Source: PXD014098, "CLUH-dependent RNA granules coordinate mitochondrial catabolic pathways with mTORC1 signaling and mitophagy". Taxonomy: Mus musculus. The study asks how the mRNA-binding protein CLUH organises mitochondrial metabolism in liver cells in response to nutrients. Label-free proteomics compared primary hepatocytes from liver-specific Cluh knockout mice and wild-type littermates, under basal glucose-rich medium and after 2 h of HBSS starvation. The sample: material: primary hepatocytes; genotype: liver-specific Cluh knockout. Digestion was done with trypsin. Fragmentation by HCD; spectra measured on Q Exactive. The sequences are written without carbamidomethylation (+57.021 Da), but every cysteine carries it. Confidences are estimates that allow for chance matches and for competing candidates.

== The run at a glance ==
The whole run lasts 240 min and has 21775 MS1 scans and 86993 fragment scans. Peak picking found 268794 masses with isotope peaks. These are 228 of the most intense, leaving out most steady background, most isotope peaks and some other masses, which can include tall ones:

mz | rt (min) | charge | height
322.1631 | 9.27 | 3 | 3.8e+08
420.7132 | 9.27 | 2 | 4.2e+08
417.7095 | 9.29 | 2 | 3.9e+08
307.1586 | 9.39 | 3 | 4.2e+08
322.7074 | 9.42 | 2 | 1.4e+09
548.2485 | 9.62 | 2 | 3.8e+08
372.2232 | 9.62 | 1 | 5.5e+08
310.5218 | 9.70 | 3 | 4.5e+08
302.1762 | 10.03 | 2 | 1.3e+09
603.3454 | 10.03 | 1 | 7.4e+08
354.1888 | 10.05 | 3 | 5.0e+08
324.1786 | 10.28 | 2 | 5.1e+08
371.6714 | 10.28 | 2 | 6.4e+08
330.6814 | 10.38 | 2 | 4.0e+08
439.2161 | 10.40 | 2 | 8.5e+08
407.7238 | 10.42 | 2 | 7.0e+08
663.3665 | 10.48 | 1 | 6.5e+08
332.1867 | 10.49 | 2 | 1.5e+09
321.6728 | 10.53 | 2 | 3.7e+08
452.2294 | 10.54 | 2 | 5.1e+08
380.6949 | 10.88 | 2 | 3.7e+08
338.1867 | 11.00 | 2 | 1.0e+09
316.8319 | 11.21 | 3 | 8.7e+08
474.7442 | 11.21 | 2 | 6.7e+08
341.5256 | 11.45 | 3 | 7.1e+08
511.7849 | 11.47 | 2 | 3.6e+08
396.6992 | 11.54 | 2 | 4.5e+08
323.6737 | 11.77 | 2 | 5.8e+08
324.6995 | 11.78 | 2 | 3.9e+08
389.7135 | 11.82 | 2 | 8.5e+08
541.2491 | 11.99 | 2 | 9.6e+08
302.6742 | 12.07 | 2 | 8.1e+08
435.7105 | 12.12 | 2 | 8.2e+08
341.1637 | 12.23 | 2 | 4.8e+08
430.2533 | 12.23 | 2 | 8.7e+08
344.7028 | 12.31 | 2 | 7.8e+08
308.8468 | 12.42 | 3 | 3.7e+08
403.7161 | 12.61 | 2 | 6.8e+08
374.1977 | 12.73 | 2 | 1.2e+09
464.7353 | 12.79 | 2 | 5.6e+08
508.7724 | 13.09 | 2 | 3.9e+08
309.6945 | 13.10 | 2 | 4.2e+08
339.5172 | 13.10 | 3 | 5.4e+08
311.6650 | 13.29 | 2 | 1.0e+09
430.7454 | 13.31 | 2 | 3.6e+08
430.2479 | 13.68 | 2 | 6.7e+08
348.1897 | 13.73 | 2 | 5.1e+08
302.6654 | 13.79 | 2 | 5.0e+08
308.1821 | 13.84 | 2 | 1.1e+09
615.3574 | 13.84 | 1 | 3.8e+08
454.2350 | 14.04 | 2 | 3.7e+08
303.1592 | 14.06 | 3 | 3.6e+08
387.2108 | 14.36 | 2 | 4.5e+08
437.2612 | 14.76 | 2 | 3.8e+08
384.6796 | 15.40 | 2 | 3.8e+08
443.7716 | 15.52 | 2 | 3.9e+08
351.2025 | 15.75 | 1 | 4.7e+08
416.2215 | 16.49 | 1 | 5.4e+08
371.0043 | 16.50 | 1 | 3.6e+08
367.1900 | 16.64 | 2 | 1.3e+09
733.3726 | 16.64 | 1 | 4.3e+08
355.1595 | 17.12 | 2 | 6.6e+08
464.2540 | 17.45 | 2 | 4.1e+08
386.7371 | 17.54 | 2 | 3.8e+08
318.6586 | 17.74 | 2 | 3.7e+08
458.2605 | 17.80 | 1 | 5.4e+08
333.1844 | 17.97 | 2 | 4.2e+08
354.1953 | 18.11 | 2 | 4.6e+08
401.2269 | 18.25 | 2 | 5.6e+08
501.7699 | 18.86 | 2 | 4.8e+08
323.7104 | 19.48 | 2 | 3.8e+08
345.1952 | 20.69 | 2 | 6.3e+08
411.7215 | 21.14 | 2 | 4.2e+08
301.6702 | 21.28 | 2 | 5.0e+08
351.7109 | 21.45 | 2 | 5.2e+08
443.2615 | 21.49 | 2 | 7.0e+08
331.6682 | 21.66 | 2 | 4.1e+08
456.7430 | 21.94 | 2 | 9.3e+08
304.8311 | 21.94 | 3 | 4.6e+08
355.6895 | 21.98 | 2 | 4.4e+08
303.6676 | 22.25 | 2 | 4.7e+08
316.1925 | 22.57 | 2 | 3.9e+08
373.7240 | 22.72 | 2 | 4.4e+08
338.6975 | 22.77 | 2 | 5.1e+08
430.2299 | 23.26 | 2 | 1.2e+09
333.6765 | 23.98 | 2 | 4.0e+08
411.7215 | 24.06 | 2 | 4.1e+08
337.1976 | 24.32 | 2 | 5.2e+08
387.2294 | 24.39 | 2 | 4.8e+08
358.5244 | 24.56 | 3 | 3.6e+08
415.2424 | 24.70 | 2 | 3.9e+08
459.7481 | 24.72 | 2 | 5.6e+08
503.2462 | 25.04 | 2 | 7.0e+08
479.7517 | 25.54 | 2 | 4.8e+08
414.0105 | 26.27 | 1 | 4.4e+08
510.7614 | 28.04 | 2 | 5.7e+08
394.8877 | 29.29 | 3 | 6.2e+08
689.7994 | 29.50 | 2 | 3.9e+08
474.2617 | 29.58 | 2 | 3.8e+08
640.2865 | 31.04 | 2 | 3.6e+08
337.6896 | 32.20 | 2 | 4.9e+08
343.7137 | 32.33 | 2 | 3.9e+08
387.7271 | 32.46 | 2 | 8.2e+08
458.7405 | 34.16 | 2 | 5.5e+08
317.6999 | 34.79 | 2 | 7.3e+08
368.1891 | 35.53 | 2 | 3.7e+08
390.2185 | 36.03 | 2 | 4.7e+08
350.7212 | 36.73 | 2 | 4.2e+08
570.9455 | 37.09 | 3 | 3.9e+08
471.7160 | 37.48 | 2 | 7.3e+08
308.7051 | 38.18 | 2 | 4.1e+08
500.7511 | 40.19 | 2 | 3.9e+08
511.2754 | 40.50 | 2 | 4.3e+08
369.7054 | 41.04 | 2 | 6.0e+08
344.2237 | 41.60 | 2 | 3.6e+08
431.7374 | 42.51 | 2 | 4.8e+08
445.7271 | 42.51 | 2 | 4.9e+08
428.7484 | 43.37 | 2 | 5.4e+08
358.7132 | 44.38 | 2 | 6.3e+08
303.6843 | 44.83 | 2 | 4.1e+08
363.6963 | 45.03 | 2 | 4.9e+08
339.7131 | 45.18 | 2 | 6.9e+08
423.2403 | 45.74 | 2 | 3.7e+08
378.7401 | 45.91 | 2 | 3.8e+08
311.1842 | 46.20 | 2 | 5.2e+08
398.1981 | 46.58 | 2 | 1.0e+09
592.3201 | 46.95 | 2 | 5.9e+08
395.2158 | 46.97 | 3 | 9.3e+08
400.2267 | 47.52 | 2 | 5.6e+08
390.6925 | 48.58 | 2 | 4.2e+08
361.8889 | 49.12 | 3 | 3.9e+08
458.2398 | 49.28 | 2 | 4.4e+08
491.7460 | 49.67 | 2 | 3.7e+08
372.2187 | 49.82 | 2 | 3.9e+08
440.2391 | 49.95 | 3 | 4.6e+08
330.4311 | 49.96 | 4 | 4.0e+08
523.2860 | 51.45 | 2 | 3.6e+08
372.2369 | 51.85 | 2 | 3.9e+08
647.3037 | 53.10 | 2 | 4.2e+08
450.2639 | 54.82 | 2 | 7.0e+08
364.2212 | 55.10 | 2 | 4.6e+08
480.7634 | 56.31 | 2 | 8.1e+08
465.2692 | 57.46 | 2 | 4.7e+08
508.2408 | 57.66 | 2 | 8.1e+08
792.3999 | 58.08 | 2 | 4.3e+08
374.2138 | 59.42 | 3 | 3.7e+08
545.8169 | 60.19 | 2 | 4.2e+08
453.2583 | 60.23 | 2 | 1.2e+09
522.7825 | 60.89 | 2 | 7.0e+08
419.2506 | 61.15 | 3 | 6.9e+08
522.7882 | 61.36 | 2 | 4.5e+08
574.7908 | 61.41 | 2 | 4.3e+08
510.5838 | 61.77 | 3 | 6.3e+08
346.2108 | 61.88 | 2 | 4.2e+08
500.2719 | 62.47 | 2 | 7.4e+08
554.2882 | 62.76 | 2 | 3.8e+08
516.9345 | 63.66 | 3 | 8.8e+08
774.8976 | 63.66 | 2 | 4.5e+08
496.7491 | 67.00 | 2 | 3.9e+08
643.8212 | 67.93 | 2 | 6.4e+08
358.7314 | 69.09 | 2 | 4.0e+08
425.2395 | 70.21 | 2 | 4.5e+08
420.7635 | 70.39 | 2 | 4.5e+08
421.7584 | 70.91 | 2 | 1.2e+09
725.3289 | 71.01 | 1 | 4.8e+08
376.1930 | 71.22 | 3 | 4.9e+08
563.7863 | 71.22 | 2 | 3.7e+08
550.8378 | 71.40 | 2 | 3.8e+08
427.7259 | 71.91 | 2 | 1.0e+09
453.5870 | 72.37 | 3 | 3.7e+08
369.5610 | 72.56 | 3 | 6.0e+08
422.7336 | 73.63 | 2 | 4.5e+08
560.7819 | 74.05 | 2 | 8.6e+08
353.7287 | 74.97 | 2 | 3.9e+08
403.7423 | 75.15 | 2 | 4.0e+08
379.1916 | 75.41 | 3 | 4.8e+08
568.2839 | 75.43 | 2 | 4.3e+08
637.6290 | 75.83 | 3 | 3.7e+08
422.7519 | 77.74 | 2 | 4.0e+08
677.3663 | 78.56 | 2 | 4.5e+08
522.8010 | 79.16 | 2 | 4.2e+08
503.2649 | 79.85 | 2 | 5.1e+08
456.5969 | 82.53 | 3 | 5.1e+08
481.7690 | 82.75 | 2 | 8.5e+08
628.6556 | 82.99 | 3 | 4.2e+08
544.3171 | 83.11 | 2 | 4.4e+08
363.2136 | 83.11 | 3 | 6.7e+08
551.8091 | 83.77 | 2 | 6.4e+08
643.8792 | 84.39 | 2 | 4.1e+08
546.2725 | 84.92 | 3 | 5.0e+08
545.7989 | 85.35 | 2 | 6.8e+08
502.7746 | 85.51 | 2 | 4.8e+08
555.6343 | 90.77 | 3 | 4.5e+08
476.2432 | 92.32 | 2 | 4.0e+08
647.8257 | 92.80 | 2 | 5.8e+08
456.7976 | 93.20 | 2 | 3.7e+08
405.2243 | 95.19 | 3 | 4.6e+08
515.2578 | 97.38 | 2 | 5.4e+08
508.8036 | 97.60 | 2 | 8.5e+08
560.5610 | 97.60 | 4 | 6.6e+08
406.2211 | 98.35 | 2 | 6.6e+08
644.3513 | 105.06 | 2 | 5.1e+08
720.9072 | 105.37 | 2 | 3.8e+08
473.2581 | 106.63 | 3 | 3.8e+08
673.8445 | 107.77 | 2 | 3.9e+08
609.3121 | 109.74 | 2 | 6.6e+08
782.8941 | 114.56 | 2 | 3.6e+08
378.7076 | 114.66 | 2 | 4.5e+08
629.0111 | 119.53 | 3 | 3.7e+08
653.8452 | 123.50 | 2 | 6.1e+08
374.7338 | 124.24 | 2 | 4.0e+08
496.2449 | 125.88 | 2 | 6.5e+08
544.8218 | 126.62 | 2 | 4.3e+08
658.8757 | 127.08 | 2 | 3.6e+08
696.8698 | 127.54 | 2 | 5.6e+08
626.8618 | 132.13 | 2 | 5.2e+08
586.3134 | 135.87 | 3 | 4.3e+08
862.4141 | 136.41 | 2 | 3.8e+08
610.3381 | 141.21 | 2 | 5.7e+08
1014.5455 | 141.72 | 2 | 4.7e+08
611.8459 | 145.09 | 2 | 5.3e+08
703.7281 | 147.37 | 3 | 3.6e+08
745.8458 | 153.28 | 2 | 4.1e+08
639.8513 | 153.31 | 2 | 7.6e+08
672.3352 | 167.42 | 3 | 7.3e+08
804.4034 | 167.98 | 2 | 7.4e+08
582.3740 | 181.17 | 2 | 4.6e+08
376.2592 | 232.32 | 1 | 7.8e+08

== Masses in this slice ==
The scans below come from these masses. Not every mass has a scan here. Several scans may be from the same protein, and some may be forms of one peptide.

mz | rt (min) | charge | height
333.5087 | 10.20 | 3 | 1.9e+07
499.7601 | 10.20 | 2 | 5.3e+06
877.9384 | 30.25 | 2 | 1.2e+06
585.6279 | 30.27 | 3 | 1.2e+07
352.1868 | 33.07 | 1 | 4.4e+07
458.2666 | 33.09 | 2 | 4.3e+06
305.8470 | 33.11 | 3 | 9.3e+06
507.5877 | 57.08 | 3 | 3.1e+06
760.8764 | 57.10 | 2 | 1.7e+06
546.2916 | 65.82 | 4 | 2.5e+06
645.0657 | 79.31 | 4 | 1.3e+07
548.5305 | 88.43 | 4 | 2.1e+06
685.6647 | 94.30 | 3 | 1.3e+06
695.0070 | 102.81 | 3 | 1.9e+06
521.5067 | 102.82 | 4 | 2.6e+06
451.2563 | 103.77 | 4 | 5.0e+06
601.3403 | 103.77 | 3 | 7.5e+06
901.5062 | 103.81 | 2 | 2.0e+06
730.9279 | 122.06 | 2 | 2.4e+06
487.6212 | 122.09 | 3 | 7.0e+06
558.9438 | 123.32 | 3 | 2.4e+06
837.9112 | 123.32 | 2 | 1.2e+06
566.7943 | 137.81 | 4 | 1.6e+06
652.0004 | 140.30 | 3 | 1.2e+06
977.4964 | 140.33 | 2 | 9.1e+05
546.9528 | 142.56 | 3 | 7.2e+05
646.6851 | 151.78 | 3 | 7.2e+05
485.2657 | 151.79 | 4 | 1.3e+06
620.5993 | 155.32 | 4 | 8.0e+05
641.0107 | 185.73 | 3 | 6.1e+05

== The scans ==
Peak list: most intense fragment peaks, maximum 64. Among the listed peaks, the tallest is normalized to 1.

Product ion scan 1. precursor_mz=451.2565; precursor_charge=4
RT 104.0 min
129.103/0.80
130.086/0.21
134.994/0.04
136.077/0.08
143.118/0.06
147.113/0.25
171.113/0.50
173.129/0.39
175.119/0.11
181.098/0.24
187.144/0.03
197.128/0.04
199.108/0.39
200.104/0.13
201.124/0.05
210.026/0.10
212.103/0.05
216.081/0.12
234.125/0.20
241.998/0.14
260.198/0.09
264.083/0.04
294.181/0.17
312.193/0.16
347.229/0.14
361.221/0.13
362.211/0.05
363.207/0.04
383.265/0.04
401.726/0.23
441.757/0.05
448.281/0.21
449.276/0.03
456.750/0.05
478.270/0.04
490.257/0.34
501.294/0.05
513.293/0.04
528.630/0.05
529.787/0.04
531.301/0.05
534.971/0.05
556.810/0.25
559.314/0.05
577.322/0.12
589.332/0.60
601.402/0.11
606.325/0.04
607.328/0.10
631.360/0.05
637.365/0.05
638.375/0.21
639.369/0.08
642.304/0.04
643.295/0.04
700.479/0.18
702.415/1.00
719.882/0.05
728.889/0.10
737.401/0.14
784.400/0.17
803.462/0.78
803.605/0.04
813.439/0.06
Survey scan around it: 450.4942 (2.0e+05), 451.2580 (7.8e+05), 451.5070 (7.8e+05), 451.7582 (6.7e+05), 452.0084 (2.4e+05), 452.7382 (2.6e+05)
Proposed sequence: SLKPDSIRSQLETSLK
How sure: 0.99
Alternative assignments: nothing close
Protein: Aflatoxin B1 aldehyde reductase member 2 (Akr7a2, Q8CG76)
Explained peaks: 129.103 -> y1-H2O+, 130.086 -> y1-NH3+, 147.113 -> y1+, 173.129 -> a2+, 201.124 -> b2+, 260.198 -> y2+, 312.193 -> b3-NH3+, 347.229 -> y3+, 362.211 -> b7-H2O++, 448.281 -> y4+, 531.301 -> y9++, 556.810 -> b10++, 559.314 -> y5-H2O+, 577.322 -> y5+, 631.360 -> y11++, 719.882 -> b13-NH3++, 728.889 -> y13-NH3++, 737.401 -> y13++

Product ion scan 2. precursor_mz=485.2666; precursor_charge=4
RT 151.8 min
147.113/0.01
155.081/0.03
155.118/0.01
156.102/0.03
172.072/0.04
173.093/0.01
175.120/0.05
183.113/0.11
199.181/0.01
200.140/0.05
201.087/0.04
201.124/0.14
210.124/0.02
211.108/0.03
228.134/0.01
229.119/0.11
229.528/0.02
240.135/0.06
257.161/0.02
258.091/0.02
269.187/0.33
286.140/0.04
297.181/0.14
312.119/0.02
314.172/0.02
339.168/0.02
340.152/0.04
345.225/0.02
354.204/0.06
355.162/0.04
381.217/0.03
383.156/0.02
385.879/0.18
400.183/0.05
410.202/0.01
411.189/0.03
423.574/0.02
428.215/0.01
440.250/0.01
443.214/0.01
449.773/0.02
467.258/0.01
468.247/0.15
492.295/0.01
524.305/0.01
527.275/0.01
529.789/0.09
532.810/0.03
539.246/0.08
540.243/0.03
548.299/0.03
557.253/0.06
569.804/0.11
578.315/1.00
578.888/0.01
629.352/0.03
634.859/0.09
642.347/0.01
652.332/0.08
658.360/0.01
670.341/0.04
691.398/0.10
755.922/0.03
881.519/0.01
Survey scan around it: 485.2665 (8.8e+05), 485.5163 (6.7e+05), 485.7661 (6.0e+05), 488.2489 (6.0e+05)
Proposed sequence: QVEAELLPCLRHFGLR
How sure: 0.99
Alternative assignments: nothing close
Protein: Aflatoxin B1 aldehyde reductase member 2 (Akr7a2, Q8CG76)
Explained peaks: 173.093 -> internal EA-CO, 175.120 -> y1+, 200.140 -> a2+, 201.087 -> internal EA, 201.124 -> internal VE-CO, 210.124 -> b2-H2O+, 211.108 -> b2-NH3+, 228.134 -> b2+, 229.119 -> internal VE, 258.091 -> internal PC, 314.172 -> internal AEL, 339.168 -> b3-H2O+, 340.152 -> b3-NH3+, 345.225 -> y3+, 385.879 -> y9+++, 410.202 -> b4-H2O+, 411.189 -> b4-NH3+, 423.574 -> y10+++, 428.215 -> b4+, 443.214 -> internal EAEL, 449.773 -> y7++, 492.295 -> y4+, 527.275 -> internal PCLR, 529.789 -> y8++, 539.246 -> b5-H2O+, 557.253 -> b5+, 569.804 -> y9-NH3++, 578.315 -> y9++, 629.352 -> y5+, 634.859 -> y10++, 642.347 -> a6+, 652.332 -> b6-H2O+, 670.341 -> b6+, 691.398 -> y11++, 755.922 -> y12++, 881.519 -> y7-NH3+

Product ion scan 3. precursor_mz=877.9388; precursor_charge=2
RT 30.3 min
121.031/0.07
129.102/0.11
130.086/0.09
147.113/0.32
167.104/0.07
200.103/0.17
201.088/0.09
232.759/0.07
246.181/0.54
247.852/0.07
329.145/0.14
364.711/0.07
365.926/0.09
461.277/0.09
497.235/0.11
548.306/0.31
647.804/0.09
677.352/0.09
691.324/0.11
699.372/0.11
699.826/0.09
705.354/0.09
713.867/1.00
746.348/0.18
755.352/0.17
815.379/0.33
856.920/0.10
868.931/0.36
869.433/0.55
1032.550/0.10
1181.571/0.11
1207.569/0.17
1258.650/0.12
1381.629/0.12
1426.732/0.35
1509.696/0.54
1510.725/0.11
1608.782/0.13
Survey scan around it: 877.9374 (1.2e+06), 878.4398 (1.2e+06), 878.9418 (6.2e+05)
Proposed sequence: AGAEPAPERQAESSQVK
How sure: 0.99
Alternative assignments: nothing close
Protein: Kininogen, LMW (Q7M084)
Explained peaks: 129.102 -> y1-H2O+, 130.086 -> y1-NH3+, 147.113 -> y1+, 200.103 -> b3+, 201.088 -> internal AE, 246.181 -> y2+, 329.145 -> b4+, 461.277 -> y4+, 497.235 -> b6+, 548.306 -> y5+, 647.804 -> b13++, 677.352 -> y6+, 691.324 -> b14++, 705.354 -> y13-NH3++, 713.867 -> y13++, 746.348 -> b15-H2O++, 755.352 -> b15++, 868.931 -> p-H2O++, 869.433 -> p-NH3++, 1032.550 -> y9+, 1207.569 -> b12+, 1258.650 -> y11+, 1381.629 -> b14+, 1426.732 -> y13+, 1509.696 -> b15+, 1608.782 -> b16+

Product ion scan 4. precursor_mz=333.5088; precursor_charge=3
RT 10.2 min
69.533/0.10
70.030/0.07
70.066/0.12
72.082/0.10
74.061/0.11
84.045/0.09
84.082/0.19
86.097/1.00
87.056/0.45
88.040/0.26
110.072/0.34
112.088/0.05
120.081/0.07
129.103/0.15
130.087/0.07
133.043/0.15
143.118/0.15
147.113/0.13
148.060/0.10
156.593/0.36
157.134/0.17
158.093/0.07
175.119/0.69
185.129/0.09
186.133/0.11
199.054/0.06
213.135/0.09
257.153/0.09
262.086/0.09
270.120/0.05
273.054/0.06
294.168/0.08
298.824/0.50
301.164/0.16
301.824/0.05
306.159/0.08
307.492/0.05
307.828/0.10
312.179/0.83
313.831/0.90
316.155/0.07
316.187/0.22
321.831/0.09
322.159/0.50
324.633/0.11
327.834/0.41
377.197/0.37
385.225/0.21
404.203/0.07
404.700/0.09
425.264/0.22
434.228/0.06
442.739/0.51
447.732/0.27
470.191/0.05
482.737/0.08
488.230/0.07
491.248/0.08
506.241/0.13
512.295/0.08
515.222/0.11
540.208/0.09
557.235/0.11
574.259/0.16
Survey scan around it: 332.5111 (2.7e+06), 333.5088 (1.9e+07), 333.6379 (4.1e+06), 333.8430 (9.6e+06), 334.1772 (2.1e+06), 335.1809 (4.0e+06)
Proposed sequence: NDRTSLHR
How sure: 0.99
Alternative assignments: nothing close
Protein: Large ribosomal subunit protein mL46 (Mrpl46, Q9EQI8)
Explained peaks: 74.061 -> immonium T, 86.097 -> immonium L/I, 87.056 -> a1+, 88.040 -> immonium D, 110.072 -> immonium H, 112.088 -> immonium R-NH3, 156.593 -> y2++, 158.093 -> y1-NH3+, 175.119 -> y1+, 213.135 -> y3++, 257.153 -> y6+++, 294.168 -> y2-H2O+, 312.179 -> y2+, 327.834 -> p-NH3+++, 385.225 -> y6++, 425.264 -> y3+, 434.228 -> y7-NH3++, 442.739 -> y7++, 512.295 -> y4+, 557.235 -> b5-NH3+, 574.259 -> b5+

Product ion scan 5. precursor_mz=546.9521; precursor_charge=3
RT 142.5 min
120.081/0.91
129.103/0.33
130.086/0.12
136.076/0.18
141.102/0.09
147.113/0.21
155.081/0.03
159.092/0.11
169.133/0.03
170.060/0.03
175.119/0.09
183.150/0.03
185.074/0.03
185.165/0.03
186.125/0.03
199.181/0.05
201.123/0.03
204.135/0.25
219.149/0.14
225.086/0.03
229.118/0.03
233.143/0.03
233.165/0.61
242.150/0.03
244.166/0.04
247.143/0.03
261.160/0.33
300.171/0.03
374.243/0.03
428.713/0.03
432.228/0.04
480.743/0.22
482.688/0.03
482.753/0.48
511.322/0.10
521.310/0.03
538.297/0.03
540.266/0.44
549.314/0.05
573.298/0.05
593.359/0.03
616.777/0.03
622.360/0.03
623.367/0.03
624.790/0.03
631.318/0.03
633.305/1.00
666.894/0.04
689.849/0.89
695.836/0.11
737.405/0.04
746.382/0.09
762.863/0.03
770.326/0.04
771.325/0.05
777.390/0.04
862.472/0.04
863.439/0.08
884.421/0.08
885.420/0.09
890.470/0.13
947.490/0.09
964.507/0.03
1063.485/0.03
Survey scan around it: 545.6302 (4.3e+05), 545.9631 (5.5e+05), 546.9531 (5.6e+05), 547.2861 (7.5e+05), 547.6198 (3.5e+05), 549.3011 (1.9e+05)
Proposed sequence: FLIWDTAGQERFR
How sure: 0.99
Alternative assignments: nothing close
Protein: Ras-related protein Rab-22A (Rab22a, P35285)
Explained peaks: 120.081 -> immonium F, 159.092 -> immonium W, 175.119 -> y1+, 233.165 -> a2+, 261.160 -> b2+, 300.171 -> internal IW, 374.243 -> b3+, 432.228 -> y7++, 482.753 -> y8++, 540.266 -> y9++, 624.790 -> y10-NH3++, 633.305 -> y10++, 689.849 -> y11++, 746.382 -> y12++, 863.439 -> y7+, 964.507 -> y8+

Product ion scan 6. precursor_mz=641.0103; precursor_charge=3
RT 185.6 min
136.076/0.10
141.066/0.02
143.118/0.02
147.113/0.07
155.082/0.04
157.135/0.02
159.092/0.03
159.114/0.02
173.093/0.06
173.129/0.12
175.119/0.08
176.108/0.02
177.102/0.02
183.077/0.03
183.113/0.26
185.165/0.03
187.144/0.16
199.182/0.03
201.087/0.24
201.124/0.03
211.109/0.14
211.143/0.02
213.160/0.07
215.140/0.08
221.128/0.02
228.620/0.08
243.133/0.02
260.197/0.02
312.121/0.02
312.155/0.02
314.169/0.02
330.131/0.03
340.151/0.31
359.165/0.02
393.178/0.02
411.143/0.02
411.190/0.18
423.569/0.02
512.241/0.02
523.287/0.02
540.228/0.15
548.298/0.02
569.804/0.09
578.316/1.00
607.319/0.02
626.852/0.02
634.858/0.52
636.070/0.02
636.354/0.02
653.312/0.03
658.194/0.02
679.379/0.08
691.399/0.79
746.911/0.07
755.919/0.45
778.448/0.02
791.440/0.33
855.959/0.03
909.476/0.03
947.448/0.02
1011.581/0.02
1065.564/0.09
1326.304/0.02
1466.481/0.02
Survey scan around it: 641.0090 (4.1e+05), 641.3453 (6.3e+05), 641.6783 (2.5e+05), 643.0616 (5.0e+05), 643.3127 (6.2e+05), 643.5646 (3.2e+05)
Relative to scan 2, the neutral mass is about 17.03 Da lighter. The peaks in common include scan 2's y1+, y9++, y10++, y11++ and y12++. Moved by the same mass: scan 2's b2+ to 211.109, b4+ to 411.190, b5+ to 540.228, b6+ to 653.312.
Proposed sequence: (pyro)-QVEAELLPCLRHFGLR
How sure: 0.90
Alternative assignments: nothing close
Protein: Aflatoxin B1 aldehyde reductase member 2 (Akr7a2, Q8CG76)
Explained peaks: 173.093 -> internal EA-CO, 175.119 -> y1+, 183.077 -> internal EA-H2O, 183.113 -> a2+, 201.087 -> internal EA, 211.109 -> b2+, 211.143 -> internal LP, 215.140 -> internal EL-CO, 243.133 -> internal EL, 312.121 -> internal EAE-H2O, 312.155 -> a3+, 314.169 -> internal AEL, 330.131 -> internal EAE, 340.151 -> b3+, 393.178 -> b4-H2O+, 411.190 -> b4+, 540.228 -> b5+, 569.804 -> y9-NH3++, 578.316 -> y9++, 634.858 -> y10++, 653.312 -> b6+, 691.399 -> y11++, 746.911 -> y12-H2O++, 755.919 -> y12++, 791.440 -> y13++, 855.959 -> y14++

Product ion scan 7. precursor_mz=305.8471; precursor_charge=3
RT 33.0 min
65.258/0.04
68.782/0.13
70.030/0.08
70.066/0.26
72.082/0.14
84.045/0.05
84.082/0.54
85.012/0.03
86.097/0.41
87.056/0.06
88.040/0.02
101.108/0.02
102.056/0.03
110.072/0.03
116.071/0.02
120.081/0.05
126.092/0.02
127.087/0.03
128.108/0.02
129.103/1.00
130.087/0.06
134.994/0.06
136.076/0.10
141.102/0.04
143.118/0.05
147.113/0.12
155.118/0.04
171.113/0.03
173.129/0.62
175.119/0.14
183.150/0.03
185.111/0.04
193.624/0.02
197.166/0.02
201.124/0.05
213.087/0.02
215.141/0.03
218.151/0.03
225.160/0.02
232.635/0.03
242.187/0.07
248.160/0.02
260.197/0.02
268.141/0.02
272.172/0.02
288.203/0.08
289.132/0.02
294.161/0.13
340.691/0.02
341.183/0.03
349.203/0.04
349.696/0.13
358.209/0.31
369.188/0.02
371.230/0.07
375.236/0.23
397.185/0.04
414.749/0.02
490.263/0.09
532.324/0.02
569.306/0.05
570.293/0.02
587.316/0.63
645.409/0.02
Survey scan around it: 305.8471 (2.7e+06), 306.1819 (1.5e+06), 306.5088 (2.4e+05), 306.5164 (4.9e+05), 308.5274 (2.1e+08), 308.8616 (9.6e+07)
Proposed sequence: SLKPDSIR
How sure: 0.99
Alternative assignments: nothing close
Protein: Aflatoxin B1 aldehyde reductase member 2 (Akr7a2, Q8CG76)
Explained peaks: 70.066 -> immonium P, 84.082 -> immonium K-NH3, 86.097 -> immonium L/I, 88.040 -> immonium D, 101.108 -> immonium K, 173.129 -> a2+, 175.119 -> y1+, 201.124 -> b2+, 213.087 -> internal PD, 242.187 -> internal LK, 288.203 -> y2+, 294.161 -> y5++, 341.183 -> internal KPD, 349.203 -> y6-H2O++, 349.696 -> y6-NH3++, 358.209 -> y6++, 375.236 -> y3+, 414.749 -> y7++, 490.263 -> y4+, 569.306 -> y5-H2O+, 570.293 -> y5-NH3+, 587.316 -> y5+

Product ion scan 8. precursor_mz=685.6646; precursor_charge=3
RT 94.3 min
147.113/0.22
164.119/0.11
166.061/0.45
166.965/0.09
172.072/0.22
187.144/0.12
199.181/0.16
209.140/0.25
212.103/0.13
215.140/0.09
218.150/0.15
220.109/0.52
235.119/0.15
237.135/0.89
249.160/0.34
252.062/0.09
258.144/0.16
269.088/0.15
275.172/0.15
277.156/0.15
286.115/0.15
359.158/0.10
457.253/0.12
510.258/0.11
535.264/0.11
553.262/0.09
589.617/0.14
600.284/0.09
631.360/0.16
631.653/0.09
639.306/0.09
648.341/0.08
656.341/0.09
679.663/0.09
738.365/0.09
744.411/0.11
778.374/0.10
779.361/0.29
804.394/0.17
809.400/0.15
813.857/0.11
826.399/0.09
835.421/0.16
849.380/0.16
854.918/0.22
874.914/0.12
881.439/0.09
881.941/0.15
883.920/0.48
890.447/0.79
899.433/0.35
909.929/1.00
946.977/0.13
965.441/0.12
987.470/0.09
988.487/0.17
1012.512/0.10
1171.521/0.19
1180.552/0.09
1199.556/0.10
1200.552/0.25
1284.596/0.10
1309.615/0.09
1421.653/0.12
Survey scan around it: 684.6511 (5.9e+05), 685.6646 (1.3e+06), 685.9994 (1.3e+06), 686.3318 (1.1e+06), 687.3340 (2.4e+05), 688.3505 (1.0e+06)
Proposed sequence: not identified

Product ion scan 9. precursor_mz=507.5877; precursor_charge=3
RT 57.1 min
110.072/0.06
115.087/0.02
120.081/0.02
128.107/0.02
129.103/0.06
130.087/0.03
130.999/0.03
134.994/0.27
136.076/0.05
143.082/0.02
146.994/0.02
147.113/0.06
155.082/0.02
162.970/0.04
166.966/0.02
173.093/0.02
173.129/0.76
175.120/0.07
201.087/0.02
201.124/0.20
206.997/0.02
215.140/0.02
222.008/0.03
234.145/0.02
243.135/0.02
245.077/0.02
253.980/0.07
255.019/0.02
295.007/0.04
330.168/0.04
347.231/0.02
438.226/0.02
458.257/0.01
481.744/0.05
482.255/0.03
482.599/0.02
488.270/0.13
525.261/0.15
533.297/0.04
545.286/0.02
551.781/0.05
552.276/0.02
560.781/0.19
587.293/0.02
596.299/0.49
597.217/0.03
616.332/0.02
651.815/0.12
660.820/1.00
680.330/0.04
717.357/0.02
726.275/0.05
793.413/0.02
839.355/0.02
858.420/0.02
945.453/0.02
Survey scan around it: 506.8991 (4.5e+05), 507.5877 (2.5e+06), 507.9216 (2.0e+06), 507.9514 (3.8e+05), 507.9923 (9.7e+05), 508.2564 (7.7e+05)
Proposed sequence: SLEAASSSSRSPWR
How sure: 0.99
Alternative assignments: nothing close
Protein: Large ribosomal subunit protein mL46 (Mrpl46, Q9EQI8)
Explained peaks: 115.087 -> internal AA-CO, 143.082 -> internal AA, 173.093 -> internal EA-CO, 173.129 -> a2+, 175.120 -> y1+, 201.087 -> internal EA, 201.124 -> b2+, 215.140 -> internal LE-CO, 243.135 -> internal LE, 330.168 -> b3+, 438.226 -> y7++, 458.257 -> y3+, 481.744 -> y8++, 525.261 -> y9++, 545.286 -> y4+, 551.781 -> y10-H2O++, 560.781 -> y10++, 587.293 -> y11-H2O++, 596.299 -> y11++, 651.815 -> y12-H2O++, 660.820 -> y12++, 717.357 -> y13++, 858.420 -> y7-NH3+, 945.453 -> y8-NH3+

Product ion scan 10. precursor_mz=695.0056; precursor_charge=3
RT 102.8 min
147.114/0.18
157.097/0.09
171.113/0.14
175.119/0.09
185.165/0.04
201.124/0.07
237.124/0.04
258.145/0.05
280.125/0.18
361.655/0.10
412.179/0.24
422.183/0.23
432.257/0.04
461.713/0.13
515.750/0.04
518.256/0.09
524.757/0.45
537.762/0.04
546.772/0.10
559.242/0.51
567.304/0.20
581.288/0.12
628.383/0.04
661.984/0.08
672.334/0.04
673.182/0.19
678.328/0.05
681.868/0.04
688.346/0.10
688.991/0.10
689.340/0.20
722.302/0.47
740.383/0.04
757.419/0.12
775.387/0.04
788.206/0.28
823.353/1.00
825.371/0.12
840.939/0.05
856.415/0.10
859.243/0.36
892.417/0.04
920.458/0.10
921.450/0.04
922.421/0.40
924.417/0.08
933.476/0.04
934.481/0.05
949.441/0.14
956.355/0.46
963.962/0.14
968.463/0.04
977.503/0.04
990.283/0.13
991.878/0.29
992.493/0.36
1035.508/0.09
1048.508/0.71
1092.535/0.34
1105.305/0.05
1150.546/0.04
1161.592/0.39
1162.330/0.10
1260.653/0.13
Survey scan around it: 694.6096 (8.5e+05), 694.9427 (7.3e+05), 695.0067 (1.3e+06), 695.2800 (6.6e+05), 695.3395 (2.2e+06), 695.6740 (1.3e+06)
Proposed sequence: VGSQYRLEDIVTYHCSR
How sure: 0.99
Alternative assignments: nothing close
Protein: Complement factor B (Cfb, P04186)
Explained peaks: 157.097 -> b2+, 175.119 -> y1+, 201.124 -> internal VT, 280.125 -> y4++, 361.655 -> y5++, 412.179 -> y6++, 422.183 -> y3+, 461.713 -> y7++, 515.750 -> b9-H2O++, 518.256 -> y8++, 524.757 -> b9++, 559.242 -> y4+, 661.984 -> y16+++, 722.302 -> y5+, 823.353 -> y6+, 856.415 -> y13++, 922.421 -> y7+, 933.476 -> b8+, 934.481 -> b8+ isotope, 963.962 -> y15++, 1035.508 -> y8+, 1048.508 -> b9+, 1161.592 -> b10+, 1260.653 -> b11+

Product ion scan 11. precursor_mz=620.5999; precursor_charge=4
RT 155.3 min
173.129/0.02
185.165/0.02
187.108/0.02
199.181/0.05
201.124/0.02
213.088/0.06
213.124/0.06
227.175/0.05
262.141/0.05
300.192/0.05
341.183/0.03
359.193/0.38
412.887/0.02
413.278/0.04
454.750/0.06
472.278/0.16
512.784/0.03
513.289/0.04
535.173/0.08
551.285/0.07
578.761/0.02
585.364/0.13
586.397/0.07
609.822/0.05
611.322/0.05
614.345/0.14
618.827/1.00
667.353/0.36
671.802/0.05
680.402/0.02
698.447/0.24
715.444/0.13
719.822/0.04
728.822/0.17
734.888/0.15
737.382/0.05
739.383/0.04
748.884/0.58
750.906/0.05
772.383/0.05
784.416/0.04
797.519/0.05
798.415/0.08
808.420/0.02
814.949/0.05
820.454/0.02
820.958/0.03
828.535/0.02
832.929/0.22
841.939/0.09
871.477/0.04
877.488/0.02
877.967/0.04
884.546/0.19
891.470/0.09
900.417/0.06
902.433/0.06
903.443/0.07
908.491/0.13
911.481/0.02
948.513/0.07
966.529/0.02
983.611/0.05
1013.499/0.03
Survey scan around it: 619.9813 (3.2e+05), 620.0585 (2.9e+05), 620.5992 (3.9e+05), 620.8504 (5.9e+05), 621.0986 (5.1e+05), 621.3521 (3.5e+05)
Proposed sequence: ALRQNGRDLPDPYVSVLLLPDK
How sure: 0.99
Alternative assignments: nothing close
Protein: Extended synaptotagmin-1 (Esyt1, Q3U7R1)
Explained peaks: 187.108 -> internal VS, 199.181 -> internal LL-CO, 213.088 -> internal PD, 227.175 -> internal LL, 262.141 -> y2+, 300.192 -> internal SVL, 341.183 -> y3-H2O+, 359.193 -> y3+, 412.887 -> b11+++, 413.278 -> internal SVLL, 472.278 -> y4+, 512.784 -> b9++, 585.364 -> y5+, 609.822 -> b11-H2O++, 618.827 -> b11++, 667.353 -> b12++, 698.447 -> y6+, 748.884 -> b13++, 797.519 -> y7+, 798.415 -> b14++, 832.929 -> b15-H2O++, 841.939 -> b15++, 884.546 -> y8+, 891.470 -> b16++, 911.481 -> b8+, 983.611 -> y9+

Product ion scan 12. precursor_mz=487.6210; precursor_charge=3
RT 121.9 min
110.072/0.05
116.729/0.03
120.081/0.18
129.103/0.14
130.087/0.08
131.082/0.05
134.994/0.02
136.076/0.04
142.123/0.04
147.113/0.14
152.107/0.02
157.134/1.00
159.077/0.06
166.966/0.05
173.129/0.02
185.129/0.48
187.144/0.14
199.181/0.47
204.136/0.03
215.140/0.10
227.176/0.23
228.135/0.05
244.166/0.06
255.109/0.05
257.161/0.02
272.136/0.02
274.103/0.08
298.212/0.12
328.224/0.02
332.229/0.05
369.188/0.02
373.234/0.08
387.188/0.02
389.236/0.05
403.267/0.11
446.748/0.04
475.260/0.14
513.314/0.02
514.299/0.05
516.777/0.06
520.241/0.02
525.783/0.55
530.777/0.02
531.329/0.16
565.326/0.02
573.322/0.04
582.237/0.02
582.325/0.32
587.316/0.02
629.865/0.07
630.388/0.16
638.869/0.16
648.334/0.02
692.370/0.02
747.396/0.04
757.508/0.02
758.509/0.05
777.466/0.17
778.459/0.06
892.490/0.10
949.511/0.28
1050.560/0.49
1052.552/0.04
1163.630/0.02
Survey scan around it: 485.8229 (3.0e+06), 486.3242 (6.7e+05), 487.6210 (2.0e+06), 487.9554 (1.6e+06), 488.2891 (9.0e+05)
Proposed sequence: ALLLTGDFVQAGKK
How sure: 0.99
Alternative assignments: nothing close
Protein: Large ribosomal subunit protein mL46 (Mrpl46, Q9EQI8)
Explained peaks: 120.081 -> immonium F, 129.103 -> y1-H2O+, 130.087 -> y1-NH3+, 131.082 -> internal TG-CO, 147.113 -> y1+, 157.134 -> a2+, 159.077 -> internal TG, 185.129 -> b2+, 187.144 -> internal LT-CO, 199.181 -> internal LL-CO, 215.140 -> internal LT, 227.176 -> internal LL, 228.135 -> internal VQ, 257.161 -> internal AGK, 274.103 -> internal TGD, 298.212 -> b3+, 328.224 -> internal LLT, 332.229 -> y3+, 387.188 -> internal LTGD, 389.236 -> y7++, 403.267 -> y4+, 446.748 -> y8++, 475.260 -> y9++, 514.299 -> y5-NH3+, 516.777 -> y10-H2O++, 525.783 -> y10++, 531.329 -> y5+, 573.322 -> y11-H2O++, 582.325 -> y11++, 629.865 -> y12-H2O++, 630.388 -> y6+, 638.869 -> y12++, 777.466 -> y7+, 892.490 -> y8+, 949.511 -> y9+, 1050.560 -> y10+

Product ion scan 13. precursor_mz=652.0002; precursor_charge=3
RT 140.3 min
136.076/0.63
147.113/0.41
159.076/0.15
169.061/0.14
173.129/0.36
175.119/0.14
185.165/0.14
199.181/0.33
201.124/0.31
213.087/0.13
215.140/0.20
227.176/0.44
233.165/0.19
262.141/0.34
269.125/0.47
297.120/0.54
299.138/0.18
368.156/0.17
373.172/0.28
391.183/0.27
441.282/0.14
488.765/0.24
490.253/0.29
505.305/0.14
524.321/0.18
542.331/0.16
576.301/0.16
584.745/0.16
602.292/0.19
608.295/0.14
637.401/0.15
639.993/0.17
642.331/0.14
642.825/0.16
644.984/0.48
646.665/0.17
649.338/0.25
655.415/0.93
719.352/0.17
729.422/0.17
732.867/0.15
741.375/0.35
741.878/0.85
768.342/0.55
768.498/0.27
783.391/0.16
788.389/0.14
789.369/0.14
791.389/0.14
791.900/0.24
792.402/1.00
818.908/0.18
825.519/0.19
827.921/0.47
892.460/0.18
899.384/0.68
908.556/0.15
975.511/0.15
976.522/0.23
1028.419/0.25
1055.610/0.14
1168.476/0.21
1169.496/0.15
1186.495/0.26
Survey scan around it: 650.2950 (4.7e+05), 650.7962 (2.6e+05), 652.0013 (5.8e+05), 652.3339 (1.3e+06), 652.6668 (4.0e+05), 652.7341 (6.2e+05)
Proposed sequence: KAQLTLLGTEMDYVEDK
How sure: 0.99
Alternative assignments: nothing close
Protein: Iron-sulfur cluster assembly 1 homolog, mitochondrial (Isca1, Q9D924)
Explained peaks: 136.076 -> immonium Y, 147.113 -> y1+, 159.076 -> internal GT, 199.181 -> internal LL-CO, 215.140 -> internal LT, 227.176 -> internal LL, 262.141 -> y2+, 373.172 -> y3-H2O+, 391.183 -> y3+, 441.282 -> b4+, 490.253 -> y4+, 524.321 -> b5-H2O+, 542.331 -> b5+, 584.745 -> y10-H2O++, 637.401 -> b6-H2O+, 642.331 -> b12-H2O++, 642.825 -> b12-NH3++, 655.415 -> b6+, 732.867 -> b13++, 768.342 -> y6+, 768.498 -> b7+, 825.519 -> b8+, 899.384 -> y7+, 908.556 -> b9-H2O+, 1028.419 -> y8+, 1055.610 -> b10+, 1168.476 -> y10-H2O+, 1186.495 -> y10+

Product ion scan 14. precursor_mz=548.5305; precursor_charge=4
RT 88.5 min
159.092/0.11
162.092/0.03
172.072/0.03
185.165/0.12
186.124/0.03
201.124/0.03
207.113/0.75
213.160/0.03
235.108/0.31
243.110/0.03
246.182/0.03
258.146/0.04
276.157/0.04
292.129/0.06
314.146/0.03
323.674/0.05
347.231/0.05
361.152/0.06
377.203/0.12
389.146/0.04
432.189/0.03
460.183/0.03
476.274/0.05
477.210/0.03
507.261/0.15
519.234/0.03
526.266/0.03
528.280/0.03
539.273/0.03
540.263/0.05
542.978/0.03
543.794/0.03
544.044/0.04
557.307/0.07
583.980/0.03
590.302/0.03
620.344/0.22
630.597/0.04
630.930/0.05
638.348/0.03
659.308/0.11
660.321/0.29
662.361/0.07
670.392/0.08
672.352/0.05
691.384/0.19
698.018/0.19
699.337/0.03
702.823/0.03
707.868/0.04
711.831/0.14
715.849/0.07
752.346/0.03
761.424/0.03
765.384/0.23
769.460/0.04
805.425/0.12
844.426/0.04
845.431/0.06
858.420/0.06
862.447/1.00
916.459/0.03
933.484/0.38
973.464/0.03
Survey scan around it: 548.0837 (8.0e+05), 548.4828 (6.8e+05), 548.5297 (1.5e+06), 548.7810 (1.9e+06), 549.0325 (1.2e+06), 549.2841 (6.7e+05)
Proposed sequence: VLVRVSDERSSDADWVTEK
How sure: 0.99
Alternative assignments: nothing close
Protein: Complement factor B (Cfb, P04186)
Explained peaks: 159.092 -> immonium W, 185.165 -> a2+, 213.160 -> b2+, 258.146 -> y2-H2O+, 276.157 -> y2+, 377.203 -> y3+, 476.274 -> y4+, 660.321 -> y17+++, 672.352 -> b12++, 698.018 -> y18+++, 702.823 -> y12-H2O++, 707.868 -> b13++, 711.831 -> y12++, 765.384 -> b14++, 769.460 -> b7+, 858.420 -> b15++

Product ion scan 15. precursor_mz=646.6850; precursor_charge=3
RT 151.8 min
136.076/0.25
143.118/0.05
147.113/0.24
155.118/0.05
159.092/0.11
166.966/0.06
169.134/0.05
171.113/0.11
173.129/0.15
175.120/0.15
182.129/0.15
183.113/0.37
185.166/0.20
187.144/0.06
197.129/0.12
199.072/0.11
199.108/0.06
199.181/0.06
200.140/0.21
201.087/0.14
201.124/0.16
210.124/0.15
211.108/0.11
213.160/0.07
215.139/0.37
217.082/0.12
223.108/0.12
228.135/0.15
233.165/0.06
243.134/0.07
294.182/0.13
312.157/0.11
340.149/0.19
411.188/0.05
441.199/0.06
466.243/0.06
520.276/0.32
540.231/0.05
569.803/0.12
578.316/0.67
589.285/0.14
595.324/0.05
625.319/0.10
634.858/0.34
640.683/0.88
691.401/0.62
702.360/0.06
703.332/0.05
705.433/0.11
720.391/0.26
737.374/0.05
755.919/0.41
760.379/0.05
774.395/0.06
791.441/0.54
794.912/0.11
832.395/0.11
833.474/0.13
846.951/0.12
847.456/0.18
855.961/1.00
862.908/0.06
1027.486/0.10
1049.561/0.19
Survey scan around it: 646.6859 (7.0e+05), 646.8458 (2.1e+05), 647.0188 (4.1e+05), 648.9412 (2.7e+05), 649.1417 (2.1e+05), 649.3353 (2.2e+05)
Same neutral mass as scan 2, at another charge and at about the same time. Recurring here: scan 2's b2+, y1+, y9++, y10++, y11++ and y12++.
Proposed sequence: QVEAELLPCLRHFGLR
How sure: 0.90
Alternative assignments: nothing close
Protein: Aflatoxin B1 aldehyde reductase member 2 (Akr7a2, Q8CG76)
Explained peaks: 143.118 -> internal GL-CO, 171.113 -> internal GL, 175.120 -> y1+, 200.140 -> a2+, 201.087 -> internal EA, 210.124 -> b2-H2O+, 211.108 -> b2-NH3+, 215.139 -> internal EL-CO, 228.135 -> b2+, 243.134 -> internal EL, 340.149 -> b3-NH3+, 411.188 -> b4-NH3+, 540.231 -> b5-NH3+, 569.803 -> y9-NH3++, 578.316 -> y9++, 634.858 -> y10++, 640.683 -> p-H2O+++, 691.401 -> y11++, 755.919 -> y12++, 791.441 -> y13++, 846.951 -> y14-H2O++, 847.456 -> y14-NH3++, 855.961 -> y14++

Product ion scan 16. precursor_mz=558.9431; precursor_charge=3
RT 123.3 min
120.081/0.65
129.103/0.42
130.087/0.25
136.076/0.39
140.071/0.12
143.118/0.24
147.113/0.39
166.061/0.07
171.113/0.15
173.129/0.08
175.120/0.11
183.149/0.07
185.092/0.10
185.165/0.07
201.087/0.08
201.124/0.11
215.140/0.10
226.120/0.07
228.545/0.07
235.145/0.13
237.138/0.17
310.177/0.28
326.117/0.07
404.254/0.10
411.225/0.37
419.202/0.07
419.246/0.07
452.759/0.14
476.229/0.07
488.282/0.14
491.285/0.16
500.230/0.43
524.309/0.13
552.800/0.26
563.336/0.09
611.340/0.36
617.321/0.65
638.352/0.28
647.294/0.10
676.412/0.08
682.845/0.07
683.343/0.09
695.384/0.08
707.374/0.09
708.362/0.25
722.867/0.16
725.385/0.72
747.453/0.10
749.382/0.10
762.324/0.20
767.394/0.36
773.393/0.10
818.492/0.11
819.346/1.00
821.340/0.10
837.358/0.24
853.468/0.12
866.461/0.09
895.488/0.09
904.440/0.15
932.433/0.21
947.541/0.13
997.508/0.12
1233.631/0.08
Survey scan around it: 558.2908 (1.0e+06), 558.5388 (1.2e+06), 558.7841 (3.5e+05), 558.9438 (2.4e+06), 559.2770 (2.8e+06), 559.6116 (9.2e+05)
Proposed sequence: ETMRFDGLNSLTYK
How sure: 0.99
Alternative assignments: nothing close
Protein: Beta-1,4-galactosyltransferase 1 (B4galt1, P15535)
Explained peaks: 120.081 -> immonium F, 129.103 -> y1-H2O+, 130.087 -> y1-NH3+, 136.076 -> immonium Y, 143.118 -> internal GL-CO, 147.113 -> y1+, 171.113 -> internal GL, 173.129 -> internal SL-CO, 201.124 -> internal SL, 215.140 -> internal LT, 310.177 -> y2+, 411.225 -> y3+, 419.202 -> internal RFD, 476.229 -> internal RFDG, 500.230 -> b4-H2O+, 524.309 -> y4+, 611.340 -> y5+, 647.294 -> b5-H2O+, 707.374 -> y6-H2O+, 708.362 -> y6-NH3+, 722.867 -> y12++, 725.385 -> y6+, 762.324 -> b6-H2O+, 773.393 -> y13++, 819.346 -> b7-H2O+, 837.358 -> b7+, 895.488 -> y8+, 932.433 -> b8-H2O+

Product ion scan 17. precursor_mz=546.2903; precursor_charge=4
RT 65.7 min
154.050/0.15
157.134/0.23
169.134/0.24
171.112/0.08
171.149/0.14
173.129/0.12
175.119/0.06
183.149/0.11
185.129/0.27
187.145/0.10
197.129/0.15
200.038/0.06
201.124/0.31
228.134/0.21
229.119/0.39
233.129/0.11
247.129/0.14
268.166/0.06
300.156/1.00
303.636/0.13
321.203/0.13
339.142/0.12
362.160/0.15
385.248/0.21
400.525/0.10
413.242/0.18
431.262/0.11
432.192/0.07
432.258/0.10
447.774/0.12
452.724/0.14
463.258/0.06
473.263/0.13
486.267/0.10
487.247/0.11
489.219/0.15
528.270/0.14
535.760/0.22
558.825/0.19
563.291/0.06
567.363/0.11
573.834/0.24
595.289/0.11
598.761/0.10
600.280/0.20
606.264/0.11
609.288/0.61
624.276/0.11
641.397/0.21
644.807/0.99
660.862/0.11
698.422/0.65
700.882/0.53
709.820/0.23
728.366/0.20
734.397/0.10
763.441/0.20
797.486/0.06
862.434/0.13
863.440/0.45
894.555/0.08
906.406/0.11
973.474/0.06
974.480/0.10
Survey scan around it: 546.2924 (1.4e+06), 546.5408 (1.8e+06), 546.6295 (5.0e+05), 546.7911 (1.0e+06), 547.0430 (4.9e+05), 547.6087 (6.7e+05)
Proposed sequence: HRLTHGDSPSEAPVGPLGQVK
How sure: 0.90
Alternative assignments: nothing close
Protein: Extended synaptotagmin-1 (Esyt1, Q3U7R1)
Explained peaks: 268.166 -> internal APV, 321.203 -> y6++, 431.262 -> y4+, 447.774 -> y9++, 452.724 -> b8++, 535.760 -> b10-H2O++, 600.280 -> b11-H2O++, 609.288 -> b11++, 641.397 -> y6+, 644.807 -> b12++, 698.422 -> y7+, 797.486 -> y8+

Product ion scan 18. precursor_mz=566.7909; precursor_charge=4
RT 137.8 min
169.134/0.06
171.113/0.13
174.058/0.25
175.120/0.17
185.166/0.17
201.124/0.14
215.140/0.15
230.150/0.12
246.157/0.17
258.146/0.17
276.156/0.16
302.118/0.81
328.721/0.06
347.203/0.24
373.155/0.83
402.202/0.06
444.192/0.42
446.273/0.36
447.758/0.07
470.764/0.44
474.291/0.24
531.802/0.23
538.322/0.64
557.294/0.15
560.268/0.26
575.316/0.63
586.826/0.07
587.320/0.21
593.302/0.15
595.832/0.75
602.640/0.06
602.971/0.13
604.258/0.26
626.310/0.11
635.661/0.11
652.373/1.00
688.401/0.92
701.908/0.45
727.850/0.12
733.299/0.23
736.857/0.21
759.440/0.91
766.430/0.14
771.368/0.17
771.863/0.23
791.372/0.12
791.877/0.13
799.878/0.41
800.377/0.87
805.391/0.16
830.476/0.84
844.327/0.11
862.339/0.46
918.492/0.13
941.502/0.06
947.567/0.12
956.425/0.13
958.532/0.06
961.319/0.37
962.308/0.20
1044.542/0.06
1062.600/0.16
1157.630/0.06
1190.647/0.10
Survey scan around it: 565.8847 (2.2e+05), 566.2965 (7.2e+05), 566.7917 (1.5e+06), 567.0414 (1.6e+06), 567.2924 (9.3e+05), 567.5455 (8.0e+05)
Proposed sequence: TKGDSDEEVIQDGVRVFIEK
How sure: 0.99
Alternative assignments: nothing close
Protein: Iron-sulfur cluster assembly 1 homolog, mitochondrial (Isca1, Q9D924)
Explained peaks: 230.150 -> b2+, 258.146 -> y2-H2O+, 276.156 -> y2+, 402.202 -> b4+, 474.291 -> y8++, 531.802 -> y9++, 586.826 -> y10-H2O++, 587.320 -> y10-NH3++, 595.832 -> y10++, 604.258 -> b6+, 652.373 -> y11++, 701.908 -> y12++, 733.299 -> b7+, 766.430 -> y13++, 844.327 -> b8-H2O+, 862.339 -> b8+, 947.567 -> y8+, 1062.600 -> y9+, 1190.647 -> y10+

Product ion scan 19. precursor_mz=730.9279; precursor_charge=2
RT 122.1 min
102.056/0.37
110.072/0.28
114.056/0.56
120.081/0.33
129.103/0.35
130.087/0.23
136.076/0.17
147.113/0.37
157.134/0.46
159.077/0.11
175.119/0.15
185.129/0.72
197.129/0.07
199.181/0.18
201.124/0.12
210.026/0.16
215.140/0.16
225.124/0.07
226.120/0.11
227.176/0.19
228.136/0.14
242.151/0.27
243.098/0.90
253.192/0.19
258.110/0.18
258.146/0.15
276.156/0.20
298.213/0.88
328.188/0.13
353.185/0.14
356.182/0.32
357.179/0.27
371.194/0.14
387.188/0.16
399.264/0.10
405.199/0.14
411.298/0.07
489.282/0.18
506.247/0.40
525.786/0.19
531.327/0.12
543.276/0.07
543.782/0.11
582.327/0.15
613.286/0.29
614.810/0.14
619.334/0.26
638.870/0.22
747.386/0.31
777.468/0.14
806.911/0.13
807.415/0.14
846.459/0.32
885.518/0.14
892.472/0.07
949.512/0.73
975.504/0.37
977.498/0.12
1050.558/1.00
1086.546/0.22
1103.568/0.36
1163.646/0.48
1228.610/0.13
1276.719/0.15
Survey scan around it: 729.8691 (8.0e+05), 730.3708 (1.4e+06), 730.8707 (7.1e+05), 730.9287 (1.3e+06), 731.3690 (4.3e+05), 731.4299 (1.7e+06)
Same neutral mass as scan 12, in a different charge state and at about the same time. The peaks in common include scan 12's y1+, y5+, y7+, y9+, y10+, y10++, y11++ and y12++.
Proposed sequence: ALLLTGDFVQAGKK
How sure: 0.99
Alternative assignments: nothing close
Protein: Large ribosomal subunit protein mL46 (Mrpl46, Q9EQI8)
Explained peaks: 120.081 -> immonium F, 129.103 -> y1-H2O+, 130.087 -> y1-NH3+, 147.113 -> y1+, 157.134 -> a2+, 185.129 -> b2+, 298.213 -> b3+, 387.188 -> internal LTGD, 411.298 -> b4+, 525.786 -> y10++, 531.327 -> y5+, 582.327 -> y11++, 638.870 -> y12++, 777.468 -> y7+, 949.512 -> y9+, 1050.558 -> y10+, 1163.646 -> y11+, 1276.719 -> y12+

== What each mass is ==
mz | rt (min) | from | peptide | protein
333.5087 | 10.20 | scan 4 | NDRTSLHR | Mrpl46
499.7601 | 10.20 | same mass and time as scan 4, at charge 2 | NDRTSLHR | Mrpl46
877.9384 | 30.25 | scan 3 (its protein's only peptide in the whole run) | AGAEPAPERQAESSQVK | Kininogen, LMW (Q7M084) (rests on one peptide)
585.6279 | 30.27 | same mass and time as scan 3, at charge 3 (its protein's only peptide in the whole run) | AGAEPAPERQAESSQVK | Kininogen, LMW (Q7M084) (rests on one peptide)
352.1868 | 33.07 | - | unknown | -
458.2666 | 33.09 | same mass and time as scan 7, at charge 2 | SLKPDSIR | Akr7a2
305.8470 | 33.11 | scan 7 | SLKPDSIR | Akr7a2
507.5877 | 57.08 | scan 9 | SLEAASSSSRSPWR | Mrpl46
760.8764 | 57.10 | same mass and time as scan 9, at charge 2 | SLEAASSSSRSPWR | Mrpl46
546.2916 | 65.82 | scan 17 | HRLTHGDSPSEAPVGPLGQVK | Esyt1
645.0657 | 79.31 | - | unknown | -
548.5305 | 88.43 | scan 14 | VLVRVSDERSSDADWVTEK | Cfb
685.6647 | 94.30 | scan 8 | unknown | -
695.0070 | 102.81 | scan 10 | VGSQYRLEDIVTYHCSR | Cfb
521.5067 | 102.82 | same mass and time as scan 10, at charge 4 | VGSQYRLEDIVTYHCSR | Cfb
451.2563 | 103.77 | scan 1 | SLKPDSIRSQLETSLK | Akr7a2
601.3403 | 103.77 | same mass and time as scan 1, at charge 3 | SLKPDSIRSQLETSLK | Akr7a2
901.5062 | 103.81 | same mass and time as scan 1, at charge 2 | SLKPDSIRSQLETSLK | Akr7a2
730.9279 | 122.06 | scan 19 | ALLLTGDFVQAGKK | Mrpl46
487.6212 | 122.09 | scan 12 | ALLLTGDFVQAGKK | Mrpl46
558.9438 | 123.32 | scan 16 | ETMRFDGLNSLTYK | B4galt1
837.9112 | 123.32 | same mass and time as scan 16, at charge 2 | ETMRFDGLNSLTYK | B4galt1
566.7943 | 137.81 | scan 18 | TKGDSDEEVIQDGVRVFIEK | Isca1
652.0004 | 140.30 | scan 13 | KAQLTLLGTEMDYVEDK | Isca1
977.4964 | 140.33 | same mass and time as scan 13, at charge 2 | KAQLTLLGTEMDYVEDK | Isca1
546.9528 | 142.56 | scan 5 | FLIWDTAGQERFR | Rab22a
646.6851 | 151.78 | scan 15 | QVEAELLPCLRHFGLR | Akr7a2
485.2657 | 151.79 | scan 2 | QVEAELLPCLRHFGLR | Akr7a2
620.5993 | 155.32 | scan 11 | ALRQNGRDLPDPYVSVLLLPDK | Esyt1
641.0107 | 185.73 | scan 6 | (pyro)-QVEAELLPCLRHFGLR | Akr7a2

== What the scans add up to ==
- Scans 1, 2, 6, 7 and 15: 3 peptides of Aflatoxin B1 aldehyde reductase member 2 (Akr7a2, Q8CG76). These scans cover residues 121-136 and 214-229 of its 367 residues.
- Scans 4, 9, 12 and 19: 3 peptides of Large ribosomal subunit protein mL46 (Mrpl46, Q9EQI8). These scans cover residues 31-44, 142-149 and 234-247 of its 283 residues.
- Scans 10 and 14: 2 peptides of Complement factor B (Cfb, P04186). These scans cover residues 174-190 and 317-335 of its 761 residues.
- Scans 11 and 17: 2 peptides of Extended synaptotagmin-1 (Esyt1, Q3U7R1). These scans cover residues 944-964 and 985-1006 of its 1092 residues.
- Scans 13 and 18: 2 peptides of Iron-sulfur cluster assembly 1 homolog, mitochondrial (Isca1, Q9D924). These scans cover residues 69-105 of its 129 residues.